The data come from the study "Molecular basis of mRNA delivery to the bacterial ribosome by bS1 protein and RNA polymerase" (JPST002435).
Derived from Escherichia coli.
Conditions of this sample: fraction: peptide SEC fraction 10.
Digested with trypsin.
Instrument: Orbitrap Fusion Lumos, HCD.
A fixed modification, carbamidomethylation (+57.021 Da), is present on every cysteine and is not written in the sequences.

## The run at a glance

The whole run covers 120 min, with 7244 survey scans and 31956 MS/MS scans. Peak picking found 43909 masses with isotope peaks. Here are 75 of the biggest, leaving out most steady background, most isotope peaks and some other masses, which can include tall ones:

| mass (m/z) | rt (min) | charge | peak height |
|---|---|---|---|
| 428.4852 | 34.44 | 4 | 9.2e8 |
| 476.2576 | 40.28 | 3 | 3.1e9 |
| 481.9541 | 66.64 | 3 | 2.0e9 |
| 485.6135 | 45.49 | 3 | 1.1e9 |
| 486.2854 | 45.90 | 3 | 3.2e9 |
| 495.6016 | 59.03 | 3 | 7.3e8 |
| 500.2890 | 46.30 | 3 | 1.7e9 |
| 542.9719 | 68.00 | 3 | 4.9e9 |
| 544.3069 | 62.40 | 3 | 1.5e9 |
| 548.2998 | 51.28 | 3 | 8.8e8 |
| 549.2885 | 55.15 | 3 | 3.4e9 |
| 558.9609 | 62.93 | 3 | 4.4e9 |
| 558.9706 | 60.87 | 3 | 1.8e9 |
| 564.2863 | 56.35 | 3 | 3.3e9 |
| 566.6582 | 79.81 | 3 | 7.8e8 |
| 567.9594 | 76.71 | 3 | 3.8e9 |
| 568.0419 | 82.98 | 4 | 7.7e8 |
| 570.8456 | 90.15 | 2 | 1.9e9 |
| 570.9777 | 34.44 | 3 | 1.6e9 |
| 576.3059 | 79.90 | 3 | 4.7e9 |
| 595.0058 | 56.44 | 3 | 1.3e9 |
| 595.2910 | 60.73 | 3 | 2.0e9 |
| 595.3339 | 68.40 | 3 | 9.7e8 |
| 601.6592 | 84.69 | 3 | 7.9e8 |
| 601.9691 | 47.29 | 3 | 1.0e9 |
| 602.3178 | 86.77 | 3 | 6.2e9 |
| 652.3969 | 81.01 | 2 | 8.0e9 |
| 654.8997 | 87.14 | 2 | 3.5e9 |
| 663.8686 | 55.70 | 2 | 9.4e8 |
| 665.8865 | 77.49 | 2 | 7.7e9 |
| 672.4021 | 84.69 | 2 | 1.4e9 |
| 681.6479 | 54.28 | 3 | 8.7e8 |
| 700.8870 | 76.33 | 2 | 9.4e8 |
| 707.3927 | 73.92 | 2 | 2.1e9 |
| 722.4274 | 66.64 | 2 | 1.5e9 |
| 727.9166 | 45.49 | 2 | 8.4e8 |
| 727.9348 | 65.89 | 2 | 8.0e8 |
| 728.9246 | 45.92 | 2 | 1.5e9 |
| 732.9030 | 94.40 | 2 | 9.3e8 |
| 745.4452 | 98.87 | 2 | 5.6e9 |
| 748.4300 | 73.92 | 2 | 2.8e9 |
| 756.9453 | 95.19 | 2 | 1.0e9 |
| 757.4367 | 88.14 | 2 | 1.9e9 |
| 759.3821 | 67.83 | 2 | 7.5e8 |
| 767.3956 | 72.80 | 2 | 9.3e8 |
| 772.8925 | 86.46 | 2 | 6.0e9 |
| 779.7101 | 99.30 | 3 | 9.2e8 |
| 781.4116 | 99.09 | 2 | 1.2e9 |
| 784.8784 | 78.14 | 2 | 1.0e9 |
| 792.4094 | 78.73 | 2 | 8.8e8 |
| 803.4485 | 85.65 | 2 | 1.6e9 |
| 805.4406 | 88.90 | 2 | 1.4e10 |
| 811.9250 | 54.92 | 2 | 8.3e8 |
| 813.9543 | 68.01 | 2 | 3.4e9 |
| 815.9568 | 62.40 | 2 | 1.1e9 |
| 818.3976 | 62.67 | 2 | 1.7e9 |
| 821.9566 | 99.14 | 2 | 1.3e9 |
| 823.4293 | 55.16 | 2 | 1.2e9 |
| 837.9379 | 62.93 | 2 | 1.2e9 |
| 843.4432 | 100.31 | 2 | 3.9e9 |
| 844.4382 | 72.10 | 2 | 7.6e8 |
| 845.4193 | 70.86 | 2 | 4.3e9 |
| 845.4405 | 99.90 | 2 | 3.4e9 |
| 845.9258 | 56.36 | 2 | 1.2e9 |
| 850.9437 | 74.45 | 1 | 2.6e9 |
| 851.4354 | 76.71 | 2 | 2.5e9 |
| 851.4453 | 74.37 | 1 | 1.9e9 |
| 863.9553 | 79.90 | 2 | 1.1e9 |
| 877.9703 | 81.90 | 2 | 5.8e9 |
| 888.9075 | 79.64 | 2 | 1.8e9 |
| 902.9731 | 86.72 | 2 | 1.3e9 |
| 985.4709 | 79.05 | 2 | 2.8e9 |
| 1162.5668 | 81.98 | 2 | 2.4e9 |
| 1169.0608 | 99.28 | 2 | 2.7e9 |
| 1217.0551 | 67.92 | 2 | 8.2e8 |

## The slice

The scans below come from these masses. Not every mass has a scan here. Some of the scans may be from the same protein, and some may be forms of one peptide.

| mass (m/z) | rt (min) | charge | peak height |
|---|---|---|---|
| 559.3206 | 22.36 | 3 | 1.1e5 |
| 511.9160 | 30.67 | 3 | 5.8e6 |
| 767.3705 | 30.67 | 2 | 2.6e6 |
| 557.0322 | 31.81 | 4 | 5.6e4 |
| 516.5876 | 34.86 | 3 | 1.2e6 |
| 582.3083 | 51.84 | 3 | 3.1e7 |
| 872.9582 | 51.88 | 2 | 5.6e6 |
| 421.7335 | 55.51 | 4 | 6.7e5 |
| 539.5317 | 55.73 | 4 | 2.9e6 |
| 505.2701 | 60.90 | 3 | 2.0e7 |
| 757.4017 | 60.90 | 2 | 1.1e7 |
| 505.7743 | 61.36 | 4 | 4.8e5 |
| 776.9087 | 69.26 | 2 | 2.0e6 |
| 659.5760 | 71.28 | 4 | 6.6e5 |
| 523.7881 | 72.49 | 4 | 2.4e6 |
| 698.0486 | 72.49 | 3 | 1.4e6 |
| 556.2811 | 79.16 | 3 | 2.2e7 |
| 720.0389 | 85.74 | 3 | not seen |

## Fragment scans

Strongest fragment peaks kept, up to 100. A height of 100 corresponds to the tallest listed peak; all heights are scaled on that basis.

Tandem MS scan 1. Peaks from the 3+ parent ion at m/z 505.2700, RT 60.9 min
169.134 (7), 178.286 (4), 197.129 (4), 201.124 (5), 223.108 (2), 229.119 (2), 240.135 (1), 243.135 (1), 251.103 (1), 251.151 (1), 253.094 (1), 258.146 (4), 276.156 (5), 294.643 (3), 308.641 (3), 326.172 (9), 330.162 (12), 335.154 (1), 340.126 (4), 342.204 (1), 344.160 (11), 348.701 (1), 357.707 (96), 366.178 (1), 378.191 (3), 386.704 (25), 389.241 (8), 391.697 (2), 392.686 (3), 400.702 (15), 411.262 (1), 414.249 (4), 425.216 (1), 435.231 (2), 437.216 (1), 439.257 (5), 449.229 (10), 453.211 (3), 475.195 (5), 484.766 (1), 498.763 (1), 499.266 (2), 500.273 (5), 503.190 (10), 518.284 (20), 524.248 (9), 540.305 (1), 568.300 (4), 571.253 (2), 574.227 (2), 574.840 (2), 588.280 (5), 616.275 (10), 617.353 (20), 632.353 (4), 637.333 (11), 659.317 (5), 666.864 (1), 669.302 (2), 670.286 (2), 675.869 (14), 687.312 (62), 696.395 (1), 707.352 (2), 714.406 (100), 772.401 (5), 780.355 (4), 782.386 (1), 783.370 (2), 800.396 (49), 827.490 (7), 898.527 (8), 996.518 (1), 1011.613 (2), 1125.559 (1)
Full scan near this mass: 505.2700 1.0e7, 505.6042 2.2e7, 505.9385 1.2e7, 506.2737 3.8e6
Assignment: YSDHIALPVEIEK (confidence 99%)
Source protein: Chaperone protein HtpG (htpG, P0A6Z5)
Matched peaks: {"169.134": "int(PV-CO)", "197.129": "int(PV)", "201.124": "int(VE-CO)", "223.108": "a2", "229.119": "int(VE)", "243.135": "int(EI)", "251.103": "b2", "251.151": "int(HI)", "253.094": "int(DH)", "258.146": "y2-H2O", "276.156": "y2", "308.641": "b5^2", "326.172": "int(PVE)", "335.154": "b6-H2O^2", "340.126": "int(SDH)", "342.204": "int(VEI)", "344.160": "b6^2", "348.701": "y6-H2O^2", "357.707": "y6^2", "366.178": "int(DHI)", "389.241": "y3", "391.697": "b7-H2O^2", "400.702": "b7^2", "414.249": "y7^2", "437.216": "int(DHIA)", "439.257": "int(LPVE)", "449.229": "b8^2", "453.211": "int(SDHI)", "475.195": "a4", "498.763": "b9^2", "499.266": "prec-H2O^3", "500.273": "y4-H2O", "503.190": "b4", "518.284": "y4", "568.300": "int(PVEIE)", "574.840": "y10^2", "588.280": "a5", "616.275": "b5", "617.353": "y5", "632.353": "y11^2", "659.317": "a6", "666.864": "y12-H2O^2", "669.302": "b6-H2O", "675.869": "y12^2", "687.312": "b6", "696.395": "y6-H2O", "714.406": "y6", "772.401": "a7", "782.386": "b7-H2O", "800.396": "b7", "827.490": "y7", "898.527": "y8", "996.518": "b9", "1011.613": "y9", "1125.559": "b10"}

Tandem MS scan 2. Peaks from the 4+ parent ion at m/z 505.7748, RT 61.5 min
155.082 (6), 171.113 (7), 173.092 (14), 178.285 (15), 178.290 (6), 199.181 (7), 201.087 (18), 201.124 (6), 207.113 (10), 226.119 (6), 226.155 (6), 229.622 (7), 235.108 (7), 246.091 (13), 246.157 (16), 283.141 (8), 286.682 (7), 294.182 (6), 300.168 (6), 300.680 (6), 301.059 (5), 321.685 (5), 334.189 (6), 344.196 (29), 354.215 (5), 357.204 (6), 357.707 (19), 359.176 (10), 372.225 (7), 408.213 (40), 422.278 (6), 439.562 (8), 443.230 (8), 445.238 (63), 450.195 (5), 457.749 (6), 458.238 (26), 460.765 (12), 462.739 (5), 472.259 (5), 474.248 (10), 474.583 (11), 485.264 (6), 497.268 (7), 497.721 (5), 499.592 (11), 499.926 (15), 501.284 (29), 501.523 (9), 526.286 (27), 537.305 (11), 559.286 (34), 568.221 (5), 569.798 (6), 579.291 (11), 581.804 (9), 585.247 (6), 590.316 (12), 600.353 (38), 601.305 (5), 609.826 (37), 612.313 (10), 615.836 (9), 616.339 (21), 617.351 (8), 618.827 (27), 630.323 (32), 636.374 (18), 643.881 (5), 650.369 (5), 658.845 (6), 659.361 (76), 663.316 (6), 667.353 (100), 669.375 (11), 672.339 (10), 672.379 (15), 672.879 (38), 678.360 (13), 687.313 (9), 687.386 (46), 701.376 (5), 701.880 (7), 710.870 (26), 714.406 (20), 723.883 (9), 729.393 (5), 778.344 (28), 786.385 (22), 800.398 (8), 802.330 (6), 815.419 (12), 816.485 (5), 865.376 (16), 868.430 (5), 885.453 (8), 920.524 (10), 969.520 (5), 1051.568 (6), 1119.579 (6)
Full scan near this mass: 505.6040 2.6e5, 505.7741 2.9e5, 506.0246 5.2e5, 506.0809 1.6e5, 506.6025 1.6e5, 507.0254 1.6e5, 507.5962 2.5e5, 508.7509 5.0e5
Assignment: KPQFVSPGQMGNIVDKFK (confidence 99%)
Source protein: 2-dehydro-3-deoxyphosphooctonate aldolase (kdsA, Q8XDE7)
Matched peaks: {"155.082": "int(PG)", "226.119": "int(PQ)", "226.155": "b2", "283.141": "int(PGQ)", "294.182": "y2", "300.680": "b5^2", "344.196": "b6^2", "354.215": "b3", "422.278": "y3", "445.238": "y12^3", "460.765": "y8^2", "472.259": "int(PQFV)", "474.248": "y13^3", "474.583": "y13^3 isotope", "485.264": "b9^2", "501.284": "b4", "501.523": "prec-NH3^4", "526.286": "y9^2", "537.305": "y4", "559.286": "int(PQFVS)", "579.291": "b11^2", "581.804": "y10-NH3^2", "585.247": "int(PGQMGN)", "590.316": "y10^2", "600.353": "b5", "609.826": "y11-H2O^2", "618.827": "y11^2", "636.374": "y5", "658.845": "y12-NH3^2", "667.353": "y12^2", "669.375": "b6-H2O", "687.386": "b6", "710.870": "y13^2", "920.524": "y8", "969.520": "b9", "1051.568": "y9"}
Further peaks fit a co-eluting peptide: YSDHIALPVEIEK (3+, m/z 505.27): y5 617.351, b6 687.313, y6 714.406, b7 800.398

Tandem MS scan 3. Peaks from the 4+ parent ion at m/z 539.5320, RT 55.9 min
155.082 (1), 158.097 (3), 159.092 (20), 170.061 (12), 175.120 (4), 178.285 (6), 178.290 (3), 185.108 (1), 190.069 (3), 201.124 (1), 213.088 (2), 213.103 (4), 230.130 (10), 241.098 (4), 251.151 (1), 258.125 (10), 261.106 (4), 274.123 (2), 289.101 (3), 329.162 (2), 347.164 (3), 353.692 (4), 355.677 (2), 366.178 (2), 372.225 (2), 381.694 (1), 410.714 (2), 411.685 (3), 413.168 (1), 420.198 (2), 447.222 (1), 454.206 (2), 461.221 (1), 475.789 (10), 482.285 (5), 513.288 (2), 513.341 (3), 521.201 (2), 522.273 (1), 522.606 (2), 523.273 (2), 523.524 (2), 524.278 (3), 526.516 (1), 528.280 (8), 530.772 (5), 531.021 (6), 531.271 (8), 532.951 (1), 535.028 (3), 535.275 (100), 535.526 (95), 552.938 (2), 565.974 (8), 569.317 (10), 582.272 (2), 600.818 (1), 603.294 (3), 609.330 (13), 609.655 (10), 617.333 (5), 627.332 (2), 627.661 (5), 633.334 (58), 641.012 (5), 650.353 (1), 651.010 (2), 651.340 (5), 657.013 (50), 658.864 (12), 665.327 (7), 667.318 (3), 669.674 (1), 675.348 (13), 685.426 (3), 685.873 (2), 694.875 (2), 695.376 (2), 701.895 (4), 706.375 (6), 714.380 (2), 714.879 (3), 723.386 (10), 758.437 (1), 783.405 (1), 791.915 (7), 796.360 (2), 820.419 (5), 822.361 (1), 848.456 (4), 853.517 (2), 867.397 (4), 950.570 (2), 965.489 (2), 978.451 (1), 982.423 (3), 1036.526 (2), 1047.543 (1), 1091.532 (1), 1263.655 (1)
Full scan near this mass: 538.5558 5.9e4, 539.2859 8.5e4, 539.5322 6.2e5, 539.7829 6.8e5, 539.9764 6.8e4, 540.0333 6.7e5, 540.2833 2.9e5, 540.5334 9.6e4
Assignment: WAAMLHEVGLNINHSGLHR (confidence 99%)
Source protein: Exopolyphosphatase (ppx, P0AFL8)
Matched peaks: {"159.092": "immonium W", "175.120": "y1", "230.130": "a2", "251.151": "int(LH)", "258.125": "b2", "274.123": "int(AAM)", "329.162": "b3", "353.692": "y6^2", "355.677": "b6^2", "410.714": "y7^2", "420.198": "b7^2", "482.285": "y4", "524.278": "y9^2", "528.280": "y14^3", "535.028": "prec-H2O^4", "535.275": "prec-NH3^4", "535.526": "prec-NH3^4 isotope", "565.974": "y15^3", "569.317": "y5", "600.818": "y11-NH3^2", "603.294": "b11-NH3^2", "609.330": "y11^2", "609.655": "y16^3", "633.334": "y17^3", "650.353": "y12-NH3^2", "657.013": "y18^3", "658.864": "y12^2", "706.375": "y6", "714.380": "y13-H2O^2", "714.879": "y13-NH3^2", "723.386": "y13^2", "783.405": "y14-NH3^2", "791.915": "y14^2", "820.419": "y7", "848.456": "y15^2", "1047.543": "y9"}
Further peaks fit a co-eluting peptide: HDLAVEPPAPTVLQK (3+, m/z 538.97): b3 366.178, b6 665.327, y6 685.426, y8 853.517, y9 950.570

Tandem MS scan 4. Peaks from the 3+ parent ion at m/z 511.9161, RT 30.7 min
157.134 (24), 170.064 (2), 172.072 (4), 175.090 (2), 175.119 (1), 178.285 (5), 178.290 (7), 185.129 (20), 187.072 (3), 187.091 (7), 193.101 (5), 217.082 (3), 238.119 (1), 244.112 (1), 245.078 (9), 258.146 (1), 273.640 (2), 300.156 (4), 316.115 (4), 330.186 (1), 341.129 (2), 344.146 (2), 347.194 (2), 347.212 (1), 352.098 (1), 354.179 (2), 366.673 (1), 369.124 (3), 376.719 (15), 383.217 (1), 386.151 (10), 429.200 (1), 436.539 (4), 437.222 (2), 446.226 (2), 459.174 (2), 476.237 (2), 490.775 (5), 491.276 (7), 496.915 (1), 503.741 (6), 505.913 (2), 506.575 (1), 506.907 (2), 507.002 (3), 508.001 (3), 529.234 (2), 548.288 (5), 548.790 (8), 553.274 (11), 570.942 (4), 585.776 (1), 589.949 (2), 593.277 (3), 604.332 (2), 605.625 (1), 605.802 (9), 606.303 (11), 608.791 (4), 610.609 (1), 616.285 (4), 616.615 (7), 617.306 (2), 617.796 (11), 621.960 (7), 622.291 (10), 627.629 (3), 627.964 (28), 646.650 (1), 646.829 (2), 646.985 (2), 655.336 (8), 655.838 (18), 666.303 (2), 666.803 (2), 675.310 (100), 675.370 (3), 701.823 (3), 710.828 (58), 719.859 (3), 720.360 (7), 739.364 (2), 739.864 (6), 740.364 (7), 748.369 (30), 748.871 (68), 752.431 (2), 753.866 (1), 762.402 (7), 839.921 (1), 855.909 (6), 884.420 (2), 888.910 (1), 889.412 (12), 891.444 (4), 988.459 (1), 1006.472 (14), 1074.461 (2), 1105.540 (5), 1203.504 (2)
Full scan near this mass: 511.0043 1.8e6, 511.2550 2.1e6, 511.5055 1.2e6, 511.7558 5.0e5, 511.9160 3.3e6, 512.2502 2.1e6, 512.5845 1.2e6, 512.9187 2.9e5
Assignment: LADEVDESAKEAEK (confidence 99%)
Source protein: Chaperone protein HtpG (htpG, P0A6Z5)
Matched peaks: {"157.134": "a2", "185.129": "b2", "187.072": "int(AD)", "217.082": "int(ES)", "245.078": "int(DE)", "258.146": "y2-H2O", "300.156": "b3", "316.115": "int(ADE)", "344.146": "int(DEV)", "347.194": "y3", "429.200": "b4", "437.222": "y8-H2O^2", "446.226": "y8^2", "459.174": "int(DEVD)", "476.237": "y4", "503.741": "y9^2", "505.913": "prec-H2O^3", "553.274": "y10^2", "604.332": "y5", "608.791": "y11-H2O^2", "617.796": "y11^2", "666.303": "y12-H2O^2", "666.803": "y12-H2O^2 isotope", "675.310": "y12^2", "675.370": "y6", "701.823": "y13-H2O^2", "710.828": "y13^2", "762.402": "y7", "891.444": "y8", "988.459": "y9-H2O", "1006.472": "y9", "1105.540": "y10"}

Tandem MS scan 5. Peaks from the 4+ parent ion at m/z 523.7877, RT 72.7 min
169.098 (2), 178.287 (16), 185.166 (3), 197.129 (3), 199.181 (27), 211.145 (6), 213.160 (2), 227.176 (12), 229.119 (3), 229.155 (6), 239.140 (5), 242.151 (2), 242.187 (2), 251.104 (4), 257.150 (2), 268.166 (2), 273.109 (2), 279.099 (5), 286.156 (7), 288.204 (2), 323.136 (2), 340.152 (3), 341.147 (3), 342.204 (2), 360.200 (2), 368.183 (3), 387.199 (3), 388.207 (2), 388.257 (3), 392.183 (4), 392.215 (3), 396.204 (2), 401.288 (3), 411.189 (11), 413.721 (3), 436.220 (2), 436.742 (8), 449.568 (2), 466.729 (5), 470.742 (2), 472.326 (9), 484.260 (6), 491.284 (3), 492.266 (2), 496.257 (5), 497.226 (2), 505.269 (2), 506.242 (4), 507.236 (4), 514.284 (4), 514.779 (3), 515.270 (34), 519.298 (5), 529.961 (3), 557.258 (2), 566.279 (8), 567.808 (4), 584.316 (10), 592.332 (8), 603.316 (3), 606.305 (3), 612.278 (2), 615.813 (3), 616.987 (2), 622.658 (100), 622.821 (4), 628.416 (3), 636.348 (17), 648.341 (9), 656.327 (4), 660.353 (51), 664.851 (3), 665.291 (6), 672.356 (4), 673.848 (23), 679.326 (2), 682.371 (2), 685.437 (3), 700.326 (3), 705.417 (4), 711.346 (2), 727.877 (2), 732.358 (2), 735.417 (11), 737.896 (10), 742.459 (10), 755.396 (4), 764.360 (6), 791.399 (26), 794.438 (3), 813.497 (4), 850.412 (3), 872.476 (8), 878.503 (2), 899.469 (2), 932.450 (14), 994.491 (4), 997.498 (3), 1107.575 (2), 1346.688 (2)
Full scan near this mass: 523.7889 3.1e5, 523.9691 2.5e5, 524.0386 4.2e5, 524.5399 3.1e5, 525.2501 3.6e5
Assignment: ILDYIKPDYVHVLYQGR (confidence 99%)
Source protein: Probable ATP-dependent transporter SufC (sufC, P77499)
Matched peaks: {"185.166": "int(VL-CO)", "199.181": "a2", "213.160": "int(VL)", "227.176": "b2", "229.119": "int(LD)", "242.187": "int(IK)", "251.104": "int(DY-CO)", "279.099": "int(DY)", "342.204": "b3", "360.200": "y3", "392.183": "int(LDY)", "436.742": "y7^2", "449.568": "y11^3", "492.266": "y12^3", "505.269": "b4", "506.242": "y4-NH3", "529.961": "y13^3", "567.808": "y9^2", "584.316": "y14^3", "612.278": "int(PDYVH)", "622.658": "y15^3", "636.348": "y5", "660.353": "y16^3", "673.848": "y11^2", "711.346": "int(PDYVHV)", "735.417": "y6", "737.896": "y12^2", "794.438": "y13^2", "872.476": "y7", "1346.688": "y11"}

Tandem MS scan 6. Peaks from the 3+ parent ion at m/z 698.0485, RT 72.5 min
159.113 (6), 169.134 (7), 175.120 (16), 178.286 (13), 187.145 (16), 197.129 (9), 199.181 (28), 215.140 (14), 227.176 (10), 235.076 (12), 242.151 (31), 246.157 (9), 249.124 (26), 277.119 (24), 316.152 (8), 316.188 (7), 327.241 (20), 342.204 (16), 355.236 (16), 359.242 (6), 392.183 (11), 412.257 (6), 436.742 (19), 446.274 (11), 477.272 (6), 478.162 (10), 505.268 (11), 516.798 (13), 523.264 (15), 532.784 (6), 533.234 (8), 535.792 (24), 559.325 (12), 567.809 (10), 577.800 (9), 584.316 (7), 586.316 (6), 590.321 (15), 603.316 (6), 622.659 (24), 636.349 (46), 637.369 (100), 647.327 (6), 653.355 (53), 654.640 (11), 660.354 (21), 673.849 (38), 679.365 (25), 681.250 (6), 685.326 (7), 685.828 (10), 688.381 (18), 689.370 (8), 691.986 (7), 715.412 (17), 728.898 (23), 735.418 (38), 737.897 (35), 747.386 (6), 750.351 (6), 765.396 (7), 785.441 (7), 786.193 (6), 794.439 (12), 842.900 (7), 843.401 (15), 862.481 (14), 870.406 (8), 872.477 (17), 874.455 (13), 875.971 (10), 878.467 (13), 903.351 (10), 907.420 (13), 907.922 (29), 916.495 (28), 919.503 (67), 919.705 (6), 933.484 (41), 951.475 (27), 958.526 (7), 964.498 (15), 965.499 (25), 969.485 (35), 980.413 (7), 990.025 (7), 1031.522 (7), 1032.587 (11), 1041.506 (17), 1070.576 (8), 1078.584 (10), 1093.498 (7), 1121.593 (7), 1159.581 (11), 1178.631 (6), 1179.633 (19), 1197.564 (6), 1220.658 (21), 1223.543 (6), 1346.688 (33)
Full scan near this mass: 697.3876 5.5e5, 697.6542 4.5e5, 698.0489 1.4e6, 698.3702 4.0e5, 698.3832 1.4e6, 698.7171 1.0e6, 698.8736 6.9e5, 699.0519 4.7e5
Same neutral mass as scan 5, in a different charge state and at about the same time. Shared peaks include that scan's y9^2, y11, y11^2, y12^2, y13^2, y14^3, y15^3 and y16^3.
Assignment: ILDYIKPDYVHVLYQGR (confidence 99%)
Source protein: Probable ATP-dependent transporter SufC (sufC, P77499)
Matched peaks: {"175.120": "y1", "199.181": "a2", "227.176": "b2", "342.204": "b3", "392.183": "int(LDY)", "436.742": "y7^2", "477.272": "a4", "505.268": "b4", "523.264": "y4", "567.809": "y9^2", "584.316": "y14^3", "622.659": "y15^3", "636.349": "y5", "660.354": "y16^3", "673.849": "y11^2", "679.365": "b11^2", "728.898": "b12^2", "735.418": "y6", "737.897": "y12^2", "785.441": "b13^2", "794.439": "y13^2", "872.477": "y7", "875.971": "y14^2", "933.484": "y15^2", "958.526": "b8", "990.025": "y16^2", "1121.593": "b9", "1220.658": "b10", "1346.688": "y11"}

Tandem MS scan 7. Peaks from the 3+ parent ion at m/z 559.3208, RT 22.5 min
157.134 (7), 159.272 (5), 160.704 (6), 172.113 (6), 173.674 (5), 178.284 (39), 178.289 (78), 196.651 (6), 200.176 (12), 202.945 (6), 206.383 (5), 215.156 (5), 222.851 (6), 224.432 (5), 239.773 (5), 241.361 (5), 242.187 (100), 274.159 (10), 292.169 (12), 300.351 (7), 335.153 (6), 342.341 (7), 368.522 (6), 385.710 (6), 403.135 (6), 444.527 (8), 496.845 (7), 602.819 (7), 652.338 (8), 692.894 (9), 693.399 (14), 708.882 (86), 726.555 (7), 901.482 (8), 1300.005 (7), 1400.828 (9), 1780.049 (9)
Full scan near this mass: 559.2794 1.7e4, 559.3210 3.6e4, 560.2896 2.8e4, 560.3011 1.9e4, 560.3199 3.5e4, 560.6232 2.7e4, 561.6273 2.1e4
Assignment: not identified

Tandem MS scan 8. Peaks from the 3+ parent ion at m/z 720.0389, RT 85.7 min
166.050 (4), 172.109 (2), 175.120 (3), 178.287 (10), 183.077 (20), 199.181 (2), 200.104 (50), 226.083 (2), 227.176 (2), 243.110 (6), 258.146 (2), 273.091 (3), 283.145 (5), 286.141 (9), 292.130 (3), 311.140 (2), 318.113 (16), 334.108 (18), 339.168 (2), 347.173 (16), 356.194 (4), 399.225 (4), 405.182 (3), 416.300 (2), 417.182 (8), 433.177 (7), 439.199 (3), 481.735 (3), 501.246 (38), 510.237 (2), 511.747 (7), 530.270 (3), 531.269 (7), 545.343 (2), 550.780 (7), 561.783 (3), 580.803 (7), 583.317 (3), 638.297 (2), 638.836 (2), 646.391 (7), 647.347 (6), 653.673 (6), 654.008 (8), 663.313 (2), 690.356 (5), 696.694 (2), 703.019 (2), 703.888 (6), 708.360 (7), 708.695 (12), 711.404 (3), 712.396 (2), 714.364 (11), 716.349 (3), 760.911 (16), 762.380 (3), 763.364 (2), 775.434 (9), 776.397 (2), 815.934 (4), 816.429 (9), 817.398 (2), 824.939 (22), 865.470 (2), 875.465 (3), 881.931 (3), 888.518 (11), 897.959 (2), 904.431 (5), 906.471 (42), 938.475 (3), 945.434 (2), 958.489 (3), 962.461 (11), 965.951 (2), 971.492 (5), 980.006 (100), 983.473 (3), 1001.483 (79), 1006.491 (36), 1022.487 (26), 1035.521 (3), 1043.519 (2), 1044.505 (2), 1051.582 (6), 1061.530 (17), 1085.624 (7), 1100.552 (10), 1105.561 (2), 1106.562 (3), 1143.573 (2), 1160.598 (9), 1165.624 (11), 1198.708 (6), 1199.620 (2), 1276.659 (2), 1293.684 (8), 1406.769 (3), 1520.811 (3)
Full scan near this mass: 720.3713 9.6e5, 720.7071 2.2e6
Assignment: AQFYQNLQNYLETELKR (confidence 99%)
Source protein: Exodeoxyribonuclease III (xthA, P09030)
Matched peaks: {"172.109": "a2", "175.120": "y1", "183.077": "b2-NH3", "200.104": "b2", "243.110": "int(QN)", "283.145": "int(FY-CO)", "292.130": "int(YQ)", "311.140": "int(FY)", "347.173": "b3", "356.194": "int(QNL)", "416.300": "y3", "439.199": "int(QFY)", "510.237": "b4", "545.343": "y4", "583.317": "y9^2", "638.297": "b5", "638.836": "y10-NH3^2", "646.391": "y5", "647.347": "y10^2", "653.673": "y15^3", "654.008": "y15^3 isotope", "703.888": "y11^2", "714.364": "prec-NH3^3", "760.911": "y12^2", "775.434": "y6", "815.934": "y13-H2O^2", "816.429": "y13-NH3^2", "824.939": "y13^2", "888.518": "y7", "897.959": "y14-NH3^2", "906.471": "y14^2", "971.492": "y15-NH3^2", "980.006": "y15^2", "1035.521": "y16-NH3^2", "1051.582": "y8", "1165.624": "y9", "1276.659": "y10-NH3", "1293.684": "y10", "1406.769": "y11", "1520.811": "y12"}
Further peaks fit a co-eluting peptide: DGIISNYQAVVPSTWNSGPR (3+, m/z 721.03): b3 286.141, b4 399.225, y5 530.270, y6 716.349, b7 763.364, y7 817.398, y8 904.431, b9 962.461, y9 1001.483, b10 1061.530, y10 1100.552, b11 1160.598, y11 1199.620

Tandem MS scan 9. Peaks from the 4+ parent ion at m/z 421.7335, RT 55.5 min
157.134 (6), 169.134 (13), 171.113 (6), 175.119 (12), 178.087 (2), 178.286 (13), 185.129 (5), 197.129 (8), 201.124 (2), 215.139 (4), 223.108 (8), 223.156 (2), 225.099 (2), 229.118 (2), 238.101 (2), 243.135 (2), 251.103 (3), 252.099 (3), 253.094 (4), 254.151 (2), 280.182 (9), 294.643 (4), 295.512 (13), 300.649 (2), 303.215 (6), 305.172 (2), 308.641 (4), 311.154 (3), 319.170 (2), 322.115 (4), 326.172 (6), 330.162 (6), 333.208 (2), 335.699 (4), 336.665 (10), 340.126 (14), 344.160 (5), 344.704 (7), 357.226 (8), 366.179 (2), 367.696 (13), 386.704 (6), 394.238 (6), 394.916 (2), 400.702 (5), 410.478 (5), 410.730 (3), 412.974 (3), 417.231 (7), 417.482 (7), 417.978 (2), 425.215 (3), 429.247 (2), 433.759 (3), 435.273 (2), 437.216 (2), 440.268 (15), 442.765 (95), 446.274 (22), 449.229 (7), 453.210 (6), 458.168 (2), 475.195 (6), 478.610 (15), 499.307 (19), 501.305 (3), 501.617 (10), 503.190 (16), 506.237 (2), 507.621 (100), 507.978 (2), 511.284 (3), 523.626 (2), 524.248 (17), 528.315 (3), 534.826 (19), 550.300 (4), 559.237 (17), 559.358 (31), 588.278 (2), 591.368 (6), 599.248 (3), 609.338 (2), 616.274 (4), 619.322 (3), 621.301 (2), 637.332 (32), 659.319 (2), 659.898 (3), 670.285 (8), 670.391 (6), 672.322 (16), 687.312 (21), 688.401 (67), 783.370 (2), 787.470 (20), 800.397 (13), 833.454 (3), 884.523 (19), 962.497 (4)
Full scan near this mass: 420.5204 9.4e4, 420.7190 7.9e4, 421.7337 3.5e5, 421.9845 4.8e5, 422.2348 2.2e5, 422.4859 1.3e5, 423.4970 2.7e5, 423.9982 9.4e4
Compared with scan 1, this peptide measures about 170.12 Da heavier. Recurring here: scan 1's b4, b5, b5^2, b6, b6^2, b7, b7^2 and b8^2. Moved by the same mass: that scan's y2 to 446.274 (y3 here), y3 to 559.358 (y4 here), y4 to 688.401 (y5 here), y5 to 787.470 (y6 here), y6 to 884.523 (y7 here).
Assignment: YSDHIALPVEIE(+14.02)KR (confidence 90%)
Source protein: Chaperone protein HtpG (htpG, P0A6Z5)
Matched peaks: {"157.134": "int(IA-CO)", "169.134": "int(PV-CO)", "175.119": "y1", "185.129": "int(IA)", "197.129": "int(PV)", "201.124": "int(VE-CO)", "215.139": "int(EI-CO)", "223.108": "a2", "225.099": "int(DH-CO)", "229.118": "int(VE)", "243.135": "int(EI)", "251.103": "b2", "252.099": "b4^2", "253.094": "int(DH)", "280.182": "y4^2", "295.512": "y7^3", "303.215": "y2", "308.641": "b5^2", "322.115": "int(SDH-H2O)", "326.172": "int(PVE)", "333.208": "y8^3", "335.699": "y5-H2O^2", "340.126": "int(SDH)", "344.160": "b6^2", "344.704": "y5^2", "366.179": "int(DHI)", "394.238": "y6^2", "400.702": "b7^2", "417.231": "prec-H2O^4", "417.482": "prec-H2O^4 isotope", "429.247": "y3-NH3", "433.759": "y7-H2O^2", "435.273": "int(HIAL)", "437.216": "int(DHIA)", "440.268": "y11^3", "442.765": "y7^2", "446.274": "y3", "449.229": "b8^2", "453.210": "int(SDHI)", "475.195": "a4", "478.610": "y12^3", "499.307": "y8^2", "503.190": "b4", "507.621": "y13^3", "534.826": "y9^2", "559.358": "y4", "588.278": "a5", "591.368": "y10^2", "616.274": "b5", "659.319": "a6", "659.898": "y11^2", "670.391": "y5-H2O", "687.312": "b6", "688.401": "y5", "787.470": "y6", "800.397": "b7", "884.523": "y7"}

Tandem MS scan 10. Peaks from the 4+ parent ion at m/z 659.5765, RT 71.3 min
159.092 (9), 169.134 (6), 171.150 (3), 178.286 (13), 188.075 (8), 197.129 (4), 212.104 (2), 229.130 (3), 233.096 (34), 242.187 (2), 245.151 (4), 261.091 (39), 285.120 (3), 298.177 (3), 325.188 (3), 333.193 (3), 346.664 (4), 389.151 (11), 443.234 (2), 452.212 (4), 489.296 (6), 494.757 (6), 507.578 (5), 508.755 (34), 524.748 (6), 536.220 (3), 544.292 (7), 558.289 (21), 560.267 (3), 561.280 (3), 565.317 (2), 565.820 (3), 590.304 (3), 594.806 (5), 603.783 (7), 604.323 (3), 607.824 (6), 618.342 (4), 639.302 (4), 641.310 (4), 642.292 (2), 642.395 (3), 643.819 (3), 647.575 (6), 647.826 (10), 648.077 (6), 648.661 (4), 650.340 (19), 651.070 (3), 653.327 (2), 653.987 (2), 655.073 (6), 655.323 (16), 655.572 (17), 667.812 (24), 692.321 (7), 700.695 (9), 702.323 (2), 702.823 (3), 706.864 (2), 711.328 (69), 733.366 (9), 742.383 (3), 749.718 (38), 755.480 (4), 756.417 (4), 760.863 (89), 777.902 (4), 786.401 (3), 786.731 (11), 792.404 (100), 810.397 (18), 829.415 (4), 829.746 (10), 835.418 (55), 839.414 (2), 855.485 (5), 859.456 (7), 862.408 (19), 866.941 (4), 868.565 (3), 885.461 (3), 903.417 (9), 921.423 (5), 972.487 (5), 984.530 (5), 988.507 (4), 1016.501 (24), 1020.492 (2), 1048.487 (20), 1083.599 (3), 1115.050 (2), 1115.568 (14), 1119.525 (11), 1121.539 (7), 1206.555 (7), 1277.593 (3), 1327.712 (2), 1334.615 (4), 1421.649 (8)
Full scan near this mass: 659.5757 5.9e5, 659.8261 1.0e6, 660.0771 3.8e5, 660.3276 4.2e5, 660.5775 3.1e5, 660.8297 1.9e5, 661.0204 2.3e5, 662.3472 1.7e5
Assignment: MEQFRPNLVVSGASAWEEDRWK (confidence 99%)
Source protein: Uncharacterized protein YcbX (ycbX, P75863)
Matched peaks: {"159.092": "immonium W", "212.104": "int(PN)", "233.096": "a2", "245.151": "y3^2", "261.091": "b2", "325.188": "int(PNL)", "333.193": "y2", "346.664": "b5^2", "389.151": "b3", "452.212": "b7^2", "489.296": "y3", "507.578": "y13^3", "508.755": "b8^2", "524.748": "y7^2", "536.220": "b4", "558.289": "b9^2", "560.267": "y8^2", "561.280": "int(EQFR)", "603.783": "y9^2", "604.323": "y4", "607.824": "b10^2", "639.302": "y10^2", "648.661": "y17^3", "655.073": "prec-H2O^4", "655.323": "prec-NH3^4", "655.572": "prec-NH3^4 isotope", "667.812": "y11^2", "692.321": "b5", "700.695": "y18^3", "702.323": "y12-H2O^2", "702.823": "y12-H2O^2 isotope", "711.328": "y12^2", "733.366": "y5", "749.718": "y19^3", "760.863": "y13^2", "792.404": "y20^3", "810.397": "y14^2", "835.418": "y21^3", "862.408": "y6", "866.941": "y15^2", "903.417": "b7", "972.487": "y17^2", "988.507": "a8", "1016.501": "b8", "1048.487": "y7", "1115.568": "b9", "1119.525": "y8", "1206.555": "y9", "1277.593": "y10", "1334.615": "y11", "1421.649": "y12"}

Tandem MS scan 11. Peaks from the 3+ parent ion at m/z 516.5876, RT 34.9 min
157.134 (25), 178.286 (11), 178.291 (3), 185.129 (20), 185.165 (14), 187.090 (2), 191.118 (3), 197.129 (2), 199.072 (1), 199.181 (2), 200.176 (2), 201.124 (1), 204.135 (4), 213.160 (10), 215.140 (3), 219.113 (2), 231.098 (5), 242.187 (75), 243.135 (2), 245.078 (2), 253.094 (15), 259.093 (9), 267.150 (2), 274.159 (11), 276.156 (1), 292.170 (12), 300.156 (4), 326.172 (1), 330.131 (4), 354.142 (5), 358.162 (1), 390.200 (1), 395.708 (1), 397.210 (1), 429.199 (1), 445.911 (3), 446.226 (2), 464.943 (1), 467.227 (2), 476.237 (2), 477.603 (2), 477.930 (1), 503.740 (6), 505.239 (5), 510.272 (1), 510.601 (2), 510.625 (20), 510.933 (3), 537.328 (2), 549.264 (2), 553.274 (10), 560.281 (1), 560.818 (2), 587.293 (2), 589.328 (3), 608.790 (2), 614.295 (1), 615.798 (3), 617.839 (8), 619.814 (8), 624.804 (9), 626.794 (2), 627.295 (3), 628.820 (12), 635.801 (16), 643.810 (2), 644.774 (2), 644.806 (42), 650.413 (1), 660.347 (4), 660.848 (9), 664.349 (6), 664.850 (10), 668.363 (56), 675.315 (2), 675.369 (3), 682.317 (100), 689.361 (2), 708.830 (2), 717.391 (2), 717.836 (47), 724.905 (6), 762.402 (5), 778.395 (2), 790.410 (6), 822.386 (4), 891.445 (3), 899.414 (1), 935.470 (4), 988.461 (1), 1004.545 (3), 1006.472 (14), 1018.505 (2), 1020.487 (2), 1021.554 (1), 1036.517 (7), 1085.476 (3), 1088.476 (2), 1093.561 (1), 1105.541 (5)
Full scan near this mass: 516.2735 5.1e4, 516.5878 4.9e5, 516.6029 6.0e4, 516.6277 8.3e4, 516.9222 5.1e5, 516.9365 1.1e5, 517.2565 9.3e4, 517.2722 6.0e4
Compared with scan 4, the neutral mass is about 14.01 Da heavier. Shared peaks include scan 4's y6, y7, y8, y8^2, y9, y9^2, y10 and y10^2. Shifted by that mass, divided by the ion's charge: scan 4's y11^2 to 624.804, y12^2 to 682.317, y13^2 to 717.836.
Assignment: LADE(+14.02)VDESAKEAEK (confidence 90%)
Source protein: Chaperone protein HtpG (htpG, P0A6Z5)
Matched peaks: {"157.134": "a2", "185.129": "b2", "276.156": "y2", "300.156": "b3", "330.131": "int(ADE(+14.02))", "358.162": "int(DE(+14.02)V)", "429.199": "int(ADE(+14.02)V)", "446.226": "y8^2", "476.237": "y4", "503.740": "y9^2", "553.274": "y10^2", "615.798": "y11-H2O^2", "624.804": "y11^2", "675.369": "y6", "682.317": "y12^2", "708.830": "y13-H2O^2", "717.836": "y13^2", "762.402": "y7", "891.445": "y8", "988.461": "y9-H2O", "1006.472": "y9", "1105.541": "y10"}

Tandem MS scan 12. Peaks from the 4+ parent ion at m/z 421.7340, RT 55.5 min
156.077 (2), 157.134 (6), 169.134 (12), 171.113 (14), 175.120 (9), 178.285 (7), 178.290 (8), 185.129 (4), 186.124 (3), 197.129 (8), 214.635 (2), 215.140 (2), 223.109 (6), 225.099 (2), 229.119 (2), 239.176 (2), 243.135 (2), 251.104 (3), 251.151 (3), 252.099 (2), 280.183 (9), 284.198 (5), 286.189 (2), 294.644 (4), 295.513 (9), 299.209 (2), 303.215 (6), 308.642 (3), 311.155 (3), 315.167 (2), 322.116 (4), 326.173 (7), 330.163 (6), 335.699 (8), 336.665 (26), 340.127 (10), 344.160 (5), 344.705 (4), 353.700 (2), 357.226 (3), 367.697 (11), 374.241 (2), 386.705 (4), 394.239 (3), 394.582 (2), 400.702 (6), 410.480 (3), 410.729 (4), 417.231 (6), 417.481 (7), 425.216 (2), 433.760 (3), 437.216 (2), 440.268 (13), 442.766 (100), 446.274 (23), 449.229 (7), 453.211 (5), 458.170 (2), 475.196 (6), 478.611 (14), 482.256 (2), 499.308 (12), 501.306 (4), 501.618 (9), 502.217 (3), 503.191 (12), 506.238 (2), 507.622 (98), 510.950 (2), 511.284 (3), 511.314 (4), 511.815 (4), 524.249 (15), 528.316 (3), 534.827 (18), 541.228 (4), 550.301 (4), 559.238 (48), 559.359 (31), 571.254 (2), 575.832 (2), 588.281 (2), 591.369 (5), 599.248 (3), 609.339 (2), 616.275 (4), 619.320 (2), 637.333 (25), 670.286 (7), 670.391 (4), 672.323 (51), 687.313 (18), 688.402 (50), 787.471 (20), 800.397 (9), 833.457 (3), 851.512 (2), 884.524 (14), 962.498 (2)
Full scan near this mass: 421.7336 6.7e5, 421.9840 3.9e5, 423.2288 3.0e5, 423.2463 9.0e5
The same precursor as scan 9 and at about the same time. Shared peaks include scan 9's y7^2, y7^3, y8^2, y9^2, y10^2, y11^3, y12^3 and y13^3.
Assignment: YSDHIALPVEIE(+14.02)KR (confidence 90%)
Source protein: Chaperone protein HtpG (htpG, P0A6Z5)
Matched peaks: {"157.134": "int(IA-CO)", "169.134": "int(PV-CO)", "175.120": "y1", "185.129": "int(IA)", "197.129": "int(PV)", "214.635": "y3-H2O^2", "215.140": "int(EI-CO)", "223.109": "a2", "229.119": "int(VE)", "243.135": "int(EI)", "251.104": "b2", "251.151": "int(HI)", "252.099": "b4^2", "280.183": "y4^2", "286.189": "y2-NH3", "295.513": "y7^3", "303.215": "y2", "308.642": "b5^2", "322.116": "int(SDH-H2O)", "326.173": "int(PVE)", "335.699": "y5-H2O^2", "340.127": "int(SDH)", "344.160": "b6^2", "344.705": "y5^2", "394.239": "y6^2", "394.582": "y10^3", "400.702": "b7^2", "417.231": "prec-H2O^4", "417.481": "prec-NH3^4", "433.760": "y7-H2O^2", "437.216": "int(DHIA)", "440.268": "y11^3", "442.766": "y7^2", "446.274": "y3", "449.229": "b8^2", "453.211": "int(SDHI)", "475.196": "a4", "478.611": "y12^3", "499.308": "y8^2", "503.191": "b4", "507.622": "y13^3", "534.827": "y9^2", "559.359": "y4", "588.281": "a5", "591.369": "y10^2", "616.275": "b5", "670.391": "y5-H2O", "687.313": "b6", "688.402": "y5", "787.471": "y6", "800.397": "b7", "884.524": "y7"}

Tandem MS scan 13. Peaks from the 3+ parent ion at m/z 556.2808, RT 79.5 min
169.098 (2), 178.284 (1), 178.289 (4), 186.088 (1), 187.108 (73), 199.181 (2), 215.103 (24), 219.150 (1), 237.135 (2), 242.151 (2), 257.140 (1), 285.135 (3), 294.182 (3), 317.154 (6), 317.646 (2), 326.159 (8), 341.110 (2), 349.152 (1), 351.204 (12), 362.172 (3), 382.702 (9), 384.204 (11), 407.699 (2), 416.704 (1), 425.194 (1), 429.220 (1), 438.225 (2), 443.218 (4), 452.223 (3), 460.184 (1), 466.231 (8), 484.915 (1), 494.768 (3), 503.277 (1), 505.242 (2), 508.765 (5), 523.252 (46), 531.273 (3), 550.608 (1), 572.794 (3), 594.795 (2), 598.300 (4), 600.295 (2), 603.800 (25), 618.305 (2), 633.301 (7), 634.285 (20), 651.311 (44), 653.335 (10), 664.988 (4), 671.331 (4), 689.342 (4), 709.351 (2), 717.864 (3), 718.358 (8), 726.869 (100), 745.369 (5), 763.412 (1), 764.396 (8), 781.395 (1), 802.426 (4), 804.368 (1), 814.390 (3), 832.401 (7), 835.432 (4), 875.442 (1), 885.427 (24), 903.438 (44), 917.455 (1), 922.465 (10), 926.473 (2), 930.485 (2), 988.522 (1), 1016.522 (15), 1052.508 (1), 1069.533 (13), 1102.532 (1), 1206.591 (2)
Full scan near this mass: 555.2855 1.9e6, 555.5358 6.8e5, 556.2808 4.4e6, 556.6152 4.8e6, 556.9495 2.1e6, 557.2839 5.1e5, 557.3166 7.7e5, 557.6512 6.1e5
Assignment: no peptide assigned

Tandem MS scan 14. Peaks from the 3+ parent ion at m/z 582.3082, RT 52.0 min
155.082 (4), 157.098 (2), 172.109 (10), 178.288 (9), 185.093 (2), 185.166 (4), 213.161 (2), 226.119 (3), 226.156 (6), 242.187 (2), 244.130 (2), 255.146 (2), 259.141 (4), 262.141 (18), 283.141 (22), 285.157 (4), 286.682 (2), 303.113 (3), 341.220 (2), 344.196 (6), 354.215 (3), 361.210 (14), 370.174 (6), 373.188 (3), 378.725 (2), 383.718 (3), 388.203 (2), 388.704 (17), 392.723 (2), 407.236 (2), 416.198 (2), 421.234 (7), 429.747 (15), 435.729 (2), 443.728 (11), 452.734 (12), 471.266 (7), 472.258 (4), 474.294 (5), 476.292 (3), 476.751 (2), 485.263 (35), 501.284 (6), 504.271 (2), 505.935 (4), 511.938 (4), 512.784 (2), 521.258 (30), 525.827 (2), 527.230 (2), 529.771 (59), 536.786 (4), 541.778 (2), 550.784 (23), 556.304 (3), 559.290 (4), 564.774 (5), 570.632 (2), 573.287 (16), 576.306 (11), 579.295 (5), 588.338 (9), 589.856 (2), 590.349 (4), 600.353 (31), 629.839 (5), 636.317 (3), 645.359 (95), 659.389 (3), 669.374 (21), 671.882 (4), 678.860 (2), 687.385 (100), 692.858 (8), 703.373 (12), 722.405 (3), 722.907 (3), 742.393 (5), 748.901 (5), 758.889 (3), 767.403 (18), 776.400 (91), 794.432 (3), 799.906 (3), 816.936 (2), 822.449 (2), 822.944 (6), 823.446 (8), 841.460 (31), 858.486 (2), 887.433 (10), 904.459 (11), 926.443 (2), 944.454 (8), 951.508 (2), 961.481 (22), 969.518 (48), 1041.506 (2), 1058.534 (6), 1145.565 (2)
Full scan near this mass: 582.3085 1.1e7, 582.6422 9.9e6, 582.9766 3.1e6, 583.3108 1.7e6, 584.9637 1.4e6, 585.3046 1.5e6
Against scan 2, the neutral mass is about 275.17 Da lighter. Shared peaks include that scan's b3, b4, b5, b6, b6^2, b9, b9^2 and b11^2. Shifted by that mass, divided by the ion's charge: that scan's y4 to 262.141 (y2 here), y5 to 361.210 (y3 here), y8 to 645.359 (y6 here), y9 to 776.400 (y7 here), y9^2 to 388.704 (y7^2 here).
Assignment: KPQFVSPGQMGNIVDK (confidence 99%)
Source protein: 2-dehydro-3-deoxyphosphooctonate aldolase (kdsA, Q8XDE7)
Matched peaks: {"155.082": "int(PG)", "157.098": "int(SP-CO)", "185.093": "int(SP)", "185.166": "int(IV-CO)", "213.161": "int(IV)", "226.119": "int(PQ)", "226.156": "b2", "244.130": "y2-H2O", "262.141": "y2", "283.141": "int(PGQ)", "285.157": "int(GNI)", "303.113": "int(MGN)", "344.196": "b6^2", "354.215": "b3", "361.210": "y3", "370.174": "int(SPGQ)", "373.188": "int(PQF)", "383.718": "b7-H2O^2", "388.704": "y7^2", "392.723": "b7^2", "416.198": "int(MGNI)", "421.234": "b8^2", "443.728": "y8-H2O^2", "452.734": "y8^2", "472.258": "int(PQFV)", "474.294": "y4", "476.751": "b9-NH3^2", "485.263": "b9^2", "501.284": "b4", "521.258": "y10-NH3^2", "529.771": "y10^2", "541.778": "b10-H2O^2", "550.784": "b10^2", "559.290": "int(PQFVS)", "564.774": "y11-NH3^2", "573.287": "y11^2", "576.306": "prec-H2O^3", "579.295": "b11^2", "588.338": "y5", "600.353": "b5", "636.317": "b12^2", "645.359": "y6", "659.389": "a6", "669.374": "b6-H2O", "687.385": "b6", "692.858": "b13^2", "742.393": "b14^2", "776.400": "y7", "799.906": "b15^2", "823.446": "b8-H2O", "841.460": "b8", "887.433": "y8-NH3", "904.459": "y8", "944.454": "y9-NH3", "951.508": "b9-H2O", "961.481": "y9", "969.518": "b9", "1041.506": "y10-NH3", "1058.534": "y10", "1145.565": "y11"}

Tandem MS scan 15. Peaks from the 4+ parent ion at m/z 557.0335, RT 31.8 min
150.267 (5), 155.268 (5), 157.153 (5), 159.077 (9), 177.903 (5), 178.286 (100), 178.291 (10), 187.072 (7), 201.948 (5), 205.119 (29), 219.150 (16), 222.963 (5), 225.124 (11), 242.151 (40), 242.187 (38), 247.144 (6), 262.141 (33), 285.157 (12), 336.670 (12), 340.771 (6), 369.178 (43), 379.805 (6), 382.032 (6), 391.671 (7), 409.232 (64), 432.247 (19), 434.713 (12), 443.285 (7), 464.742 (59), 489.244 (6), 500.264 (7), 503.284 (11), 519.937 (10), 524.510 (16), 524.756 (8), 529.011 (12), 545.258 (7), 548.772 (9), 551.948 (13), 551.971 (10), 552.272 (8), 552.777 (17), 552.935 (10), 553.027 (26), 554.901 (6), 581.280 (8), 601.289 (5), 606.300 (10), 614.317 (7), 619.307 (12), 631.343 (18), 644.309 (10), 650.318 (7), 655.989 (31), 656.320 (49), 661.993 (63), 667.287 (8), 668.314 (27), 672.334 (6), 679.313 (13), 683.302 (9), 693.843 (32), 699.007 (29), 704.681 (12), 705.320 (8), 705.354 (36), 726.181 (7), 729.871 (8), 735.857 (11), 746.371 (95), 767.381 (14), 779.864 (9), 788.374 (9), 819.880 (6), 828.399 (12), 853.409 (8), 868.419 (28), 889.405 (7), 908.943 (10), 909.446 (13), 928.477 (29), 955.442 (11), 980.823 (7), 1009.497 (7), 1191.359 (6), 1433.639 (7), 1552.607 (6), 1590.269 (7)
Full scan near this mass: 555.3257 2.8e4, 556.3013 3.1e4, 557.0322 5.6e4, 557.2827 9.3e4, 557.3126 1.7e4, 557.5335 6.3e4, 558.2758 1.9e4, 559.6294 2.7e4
Assignment: IQQSINALHQHGMVSGDPHR (confidence 99%)
Source protein: Lipopolysaccharide core heptose(II) kinase WaaY (waaY, P27240)
Matched peaks: {"205.119": "y3^2", "225.124": "b2-NH3", "242.151": "b2", "409.232": "y3", "503.284": "b9^2", "519.937": "b14^3", "552.777": "prec-NH3^4", "553.027": "prec-NH3^4 isotope", "581.280": "y5", "606.300": "b17^3", "619.307": "y17^3", "661.993": "y18^3", "668.314": "y6", "679.313": "y12^2", "704.681": "y19^3", "729.871": "b13^2", "735.857": "y13^2", "767.381": "y7", "819.880": "y15-NH3^2", "828.399": "y15^2", "908.943": "b17^2", "909.446": "b17^2 isotope", "955.442": "y9"}

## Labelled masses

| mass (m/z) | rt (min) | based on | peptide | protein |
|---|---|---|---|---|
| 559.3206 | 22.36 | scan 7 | unlabelled | - |
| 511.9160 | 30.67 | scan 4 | LADEVDESAKEAEK | htpG |
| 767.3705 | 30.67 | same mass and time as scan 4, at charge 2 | LADEVDESAKEAEK | htpG |
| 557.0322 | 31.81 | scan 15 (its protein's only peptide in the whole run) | IQQSINALHQHGMVSGDPHR | waaY (rests on one peptide) |
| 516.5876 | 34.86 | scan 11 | LADE(+14.02)VDESAKEAEK | htpG |
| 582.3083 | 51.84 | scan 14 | KPQFVSPGQMGNIVDK | kdsA |
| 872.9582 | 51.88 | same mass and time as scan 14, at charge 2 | KPQFVSPGQMGNIVDK | kdsA |
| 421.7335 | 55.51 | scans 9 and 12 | YSDHIALPVEIE(+14.02)KR | htpG |
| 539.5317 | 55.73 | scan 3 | WAAMLHEVGLNINHSGLHR | ppx |
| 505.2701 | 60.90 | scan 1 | YSDHIALPVEIEK | htpG |
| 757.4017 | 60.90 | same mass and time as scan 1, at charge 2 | YSDHIALPVEIEK | htpG |
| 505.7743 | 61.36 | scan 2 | KPQFVSPGQMGNIVDKFK | kdsA |
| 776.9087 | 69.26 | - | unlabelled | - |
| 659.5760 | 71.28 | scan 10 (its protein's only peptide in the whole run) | MEQFRPNLVVSGASAWEEDRWK | ycbX (rests on one peptide) |
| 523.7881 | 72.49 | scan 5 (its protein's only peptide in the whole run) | ILDYIKPDYVHVLYQGR | sufC (rests on one peptide) |
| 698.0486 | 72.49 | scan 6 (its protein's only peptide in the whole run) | ILDYIKPDYVHVLYQGR | sufC (rests on one peptide) |
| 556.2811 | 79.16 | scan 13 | unlabelled | - |
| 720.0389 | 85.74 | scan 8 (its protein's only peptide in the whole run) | AQFYQNLQNYLETELKR | xthA (rests on one peptide) |

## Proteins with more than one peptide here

- Scans 1, 4, 9, 11 and 12: 3 peptides of Chaperone protein HtpG (htpG, P0A6Z5). These scans cover residues 200-213 and 493-506 of its 624 residues.
- Scans 2 and 14: 2 peptides of 2-dehydro-3-deoxyphosphooctonate aldolase (kdsA, Q8XDE7). These scans cover residues 139-156 of its 284 residues.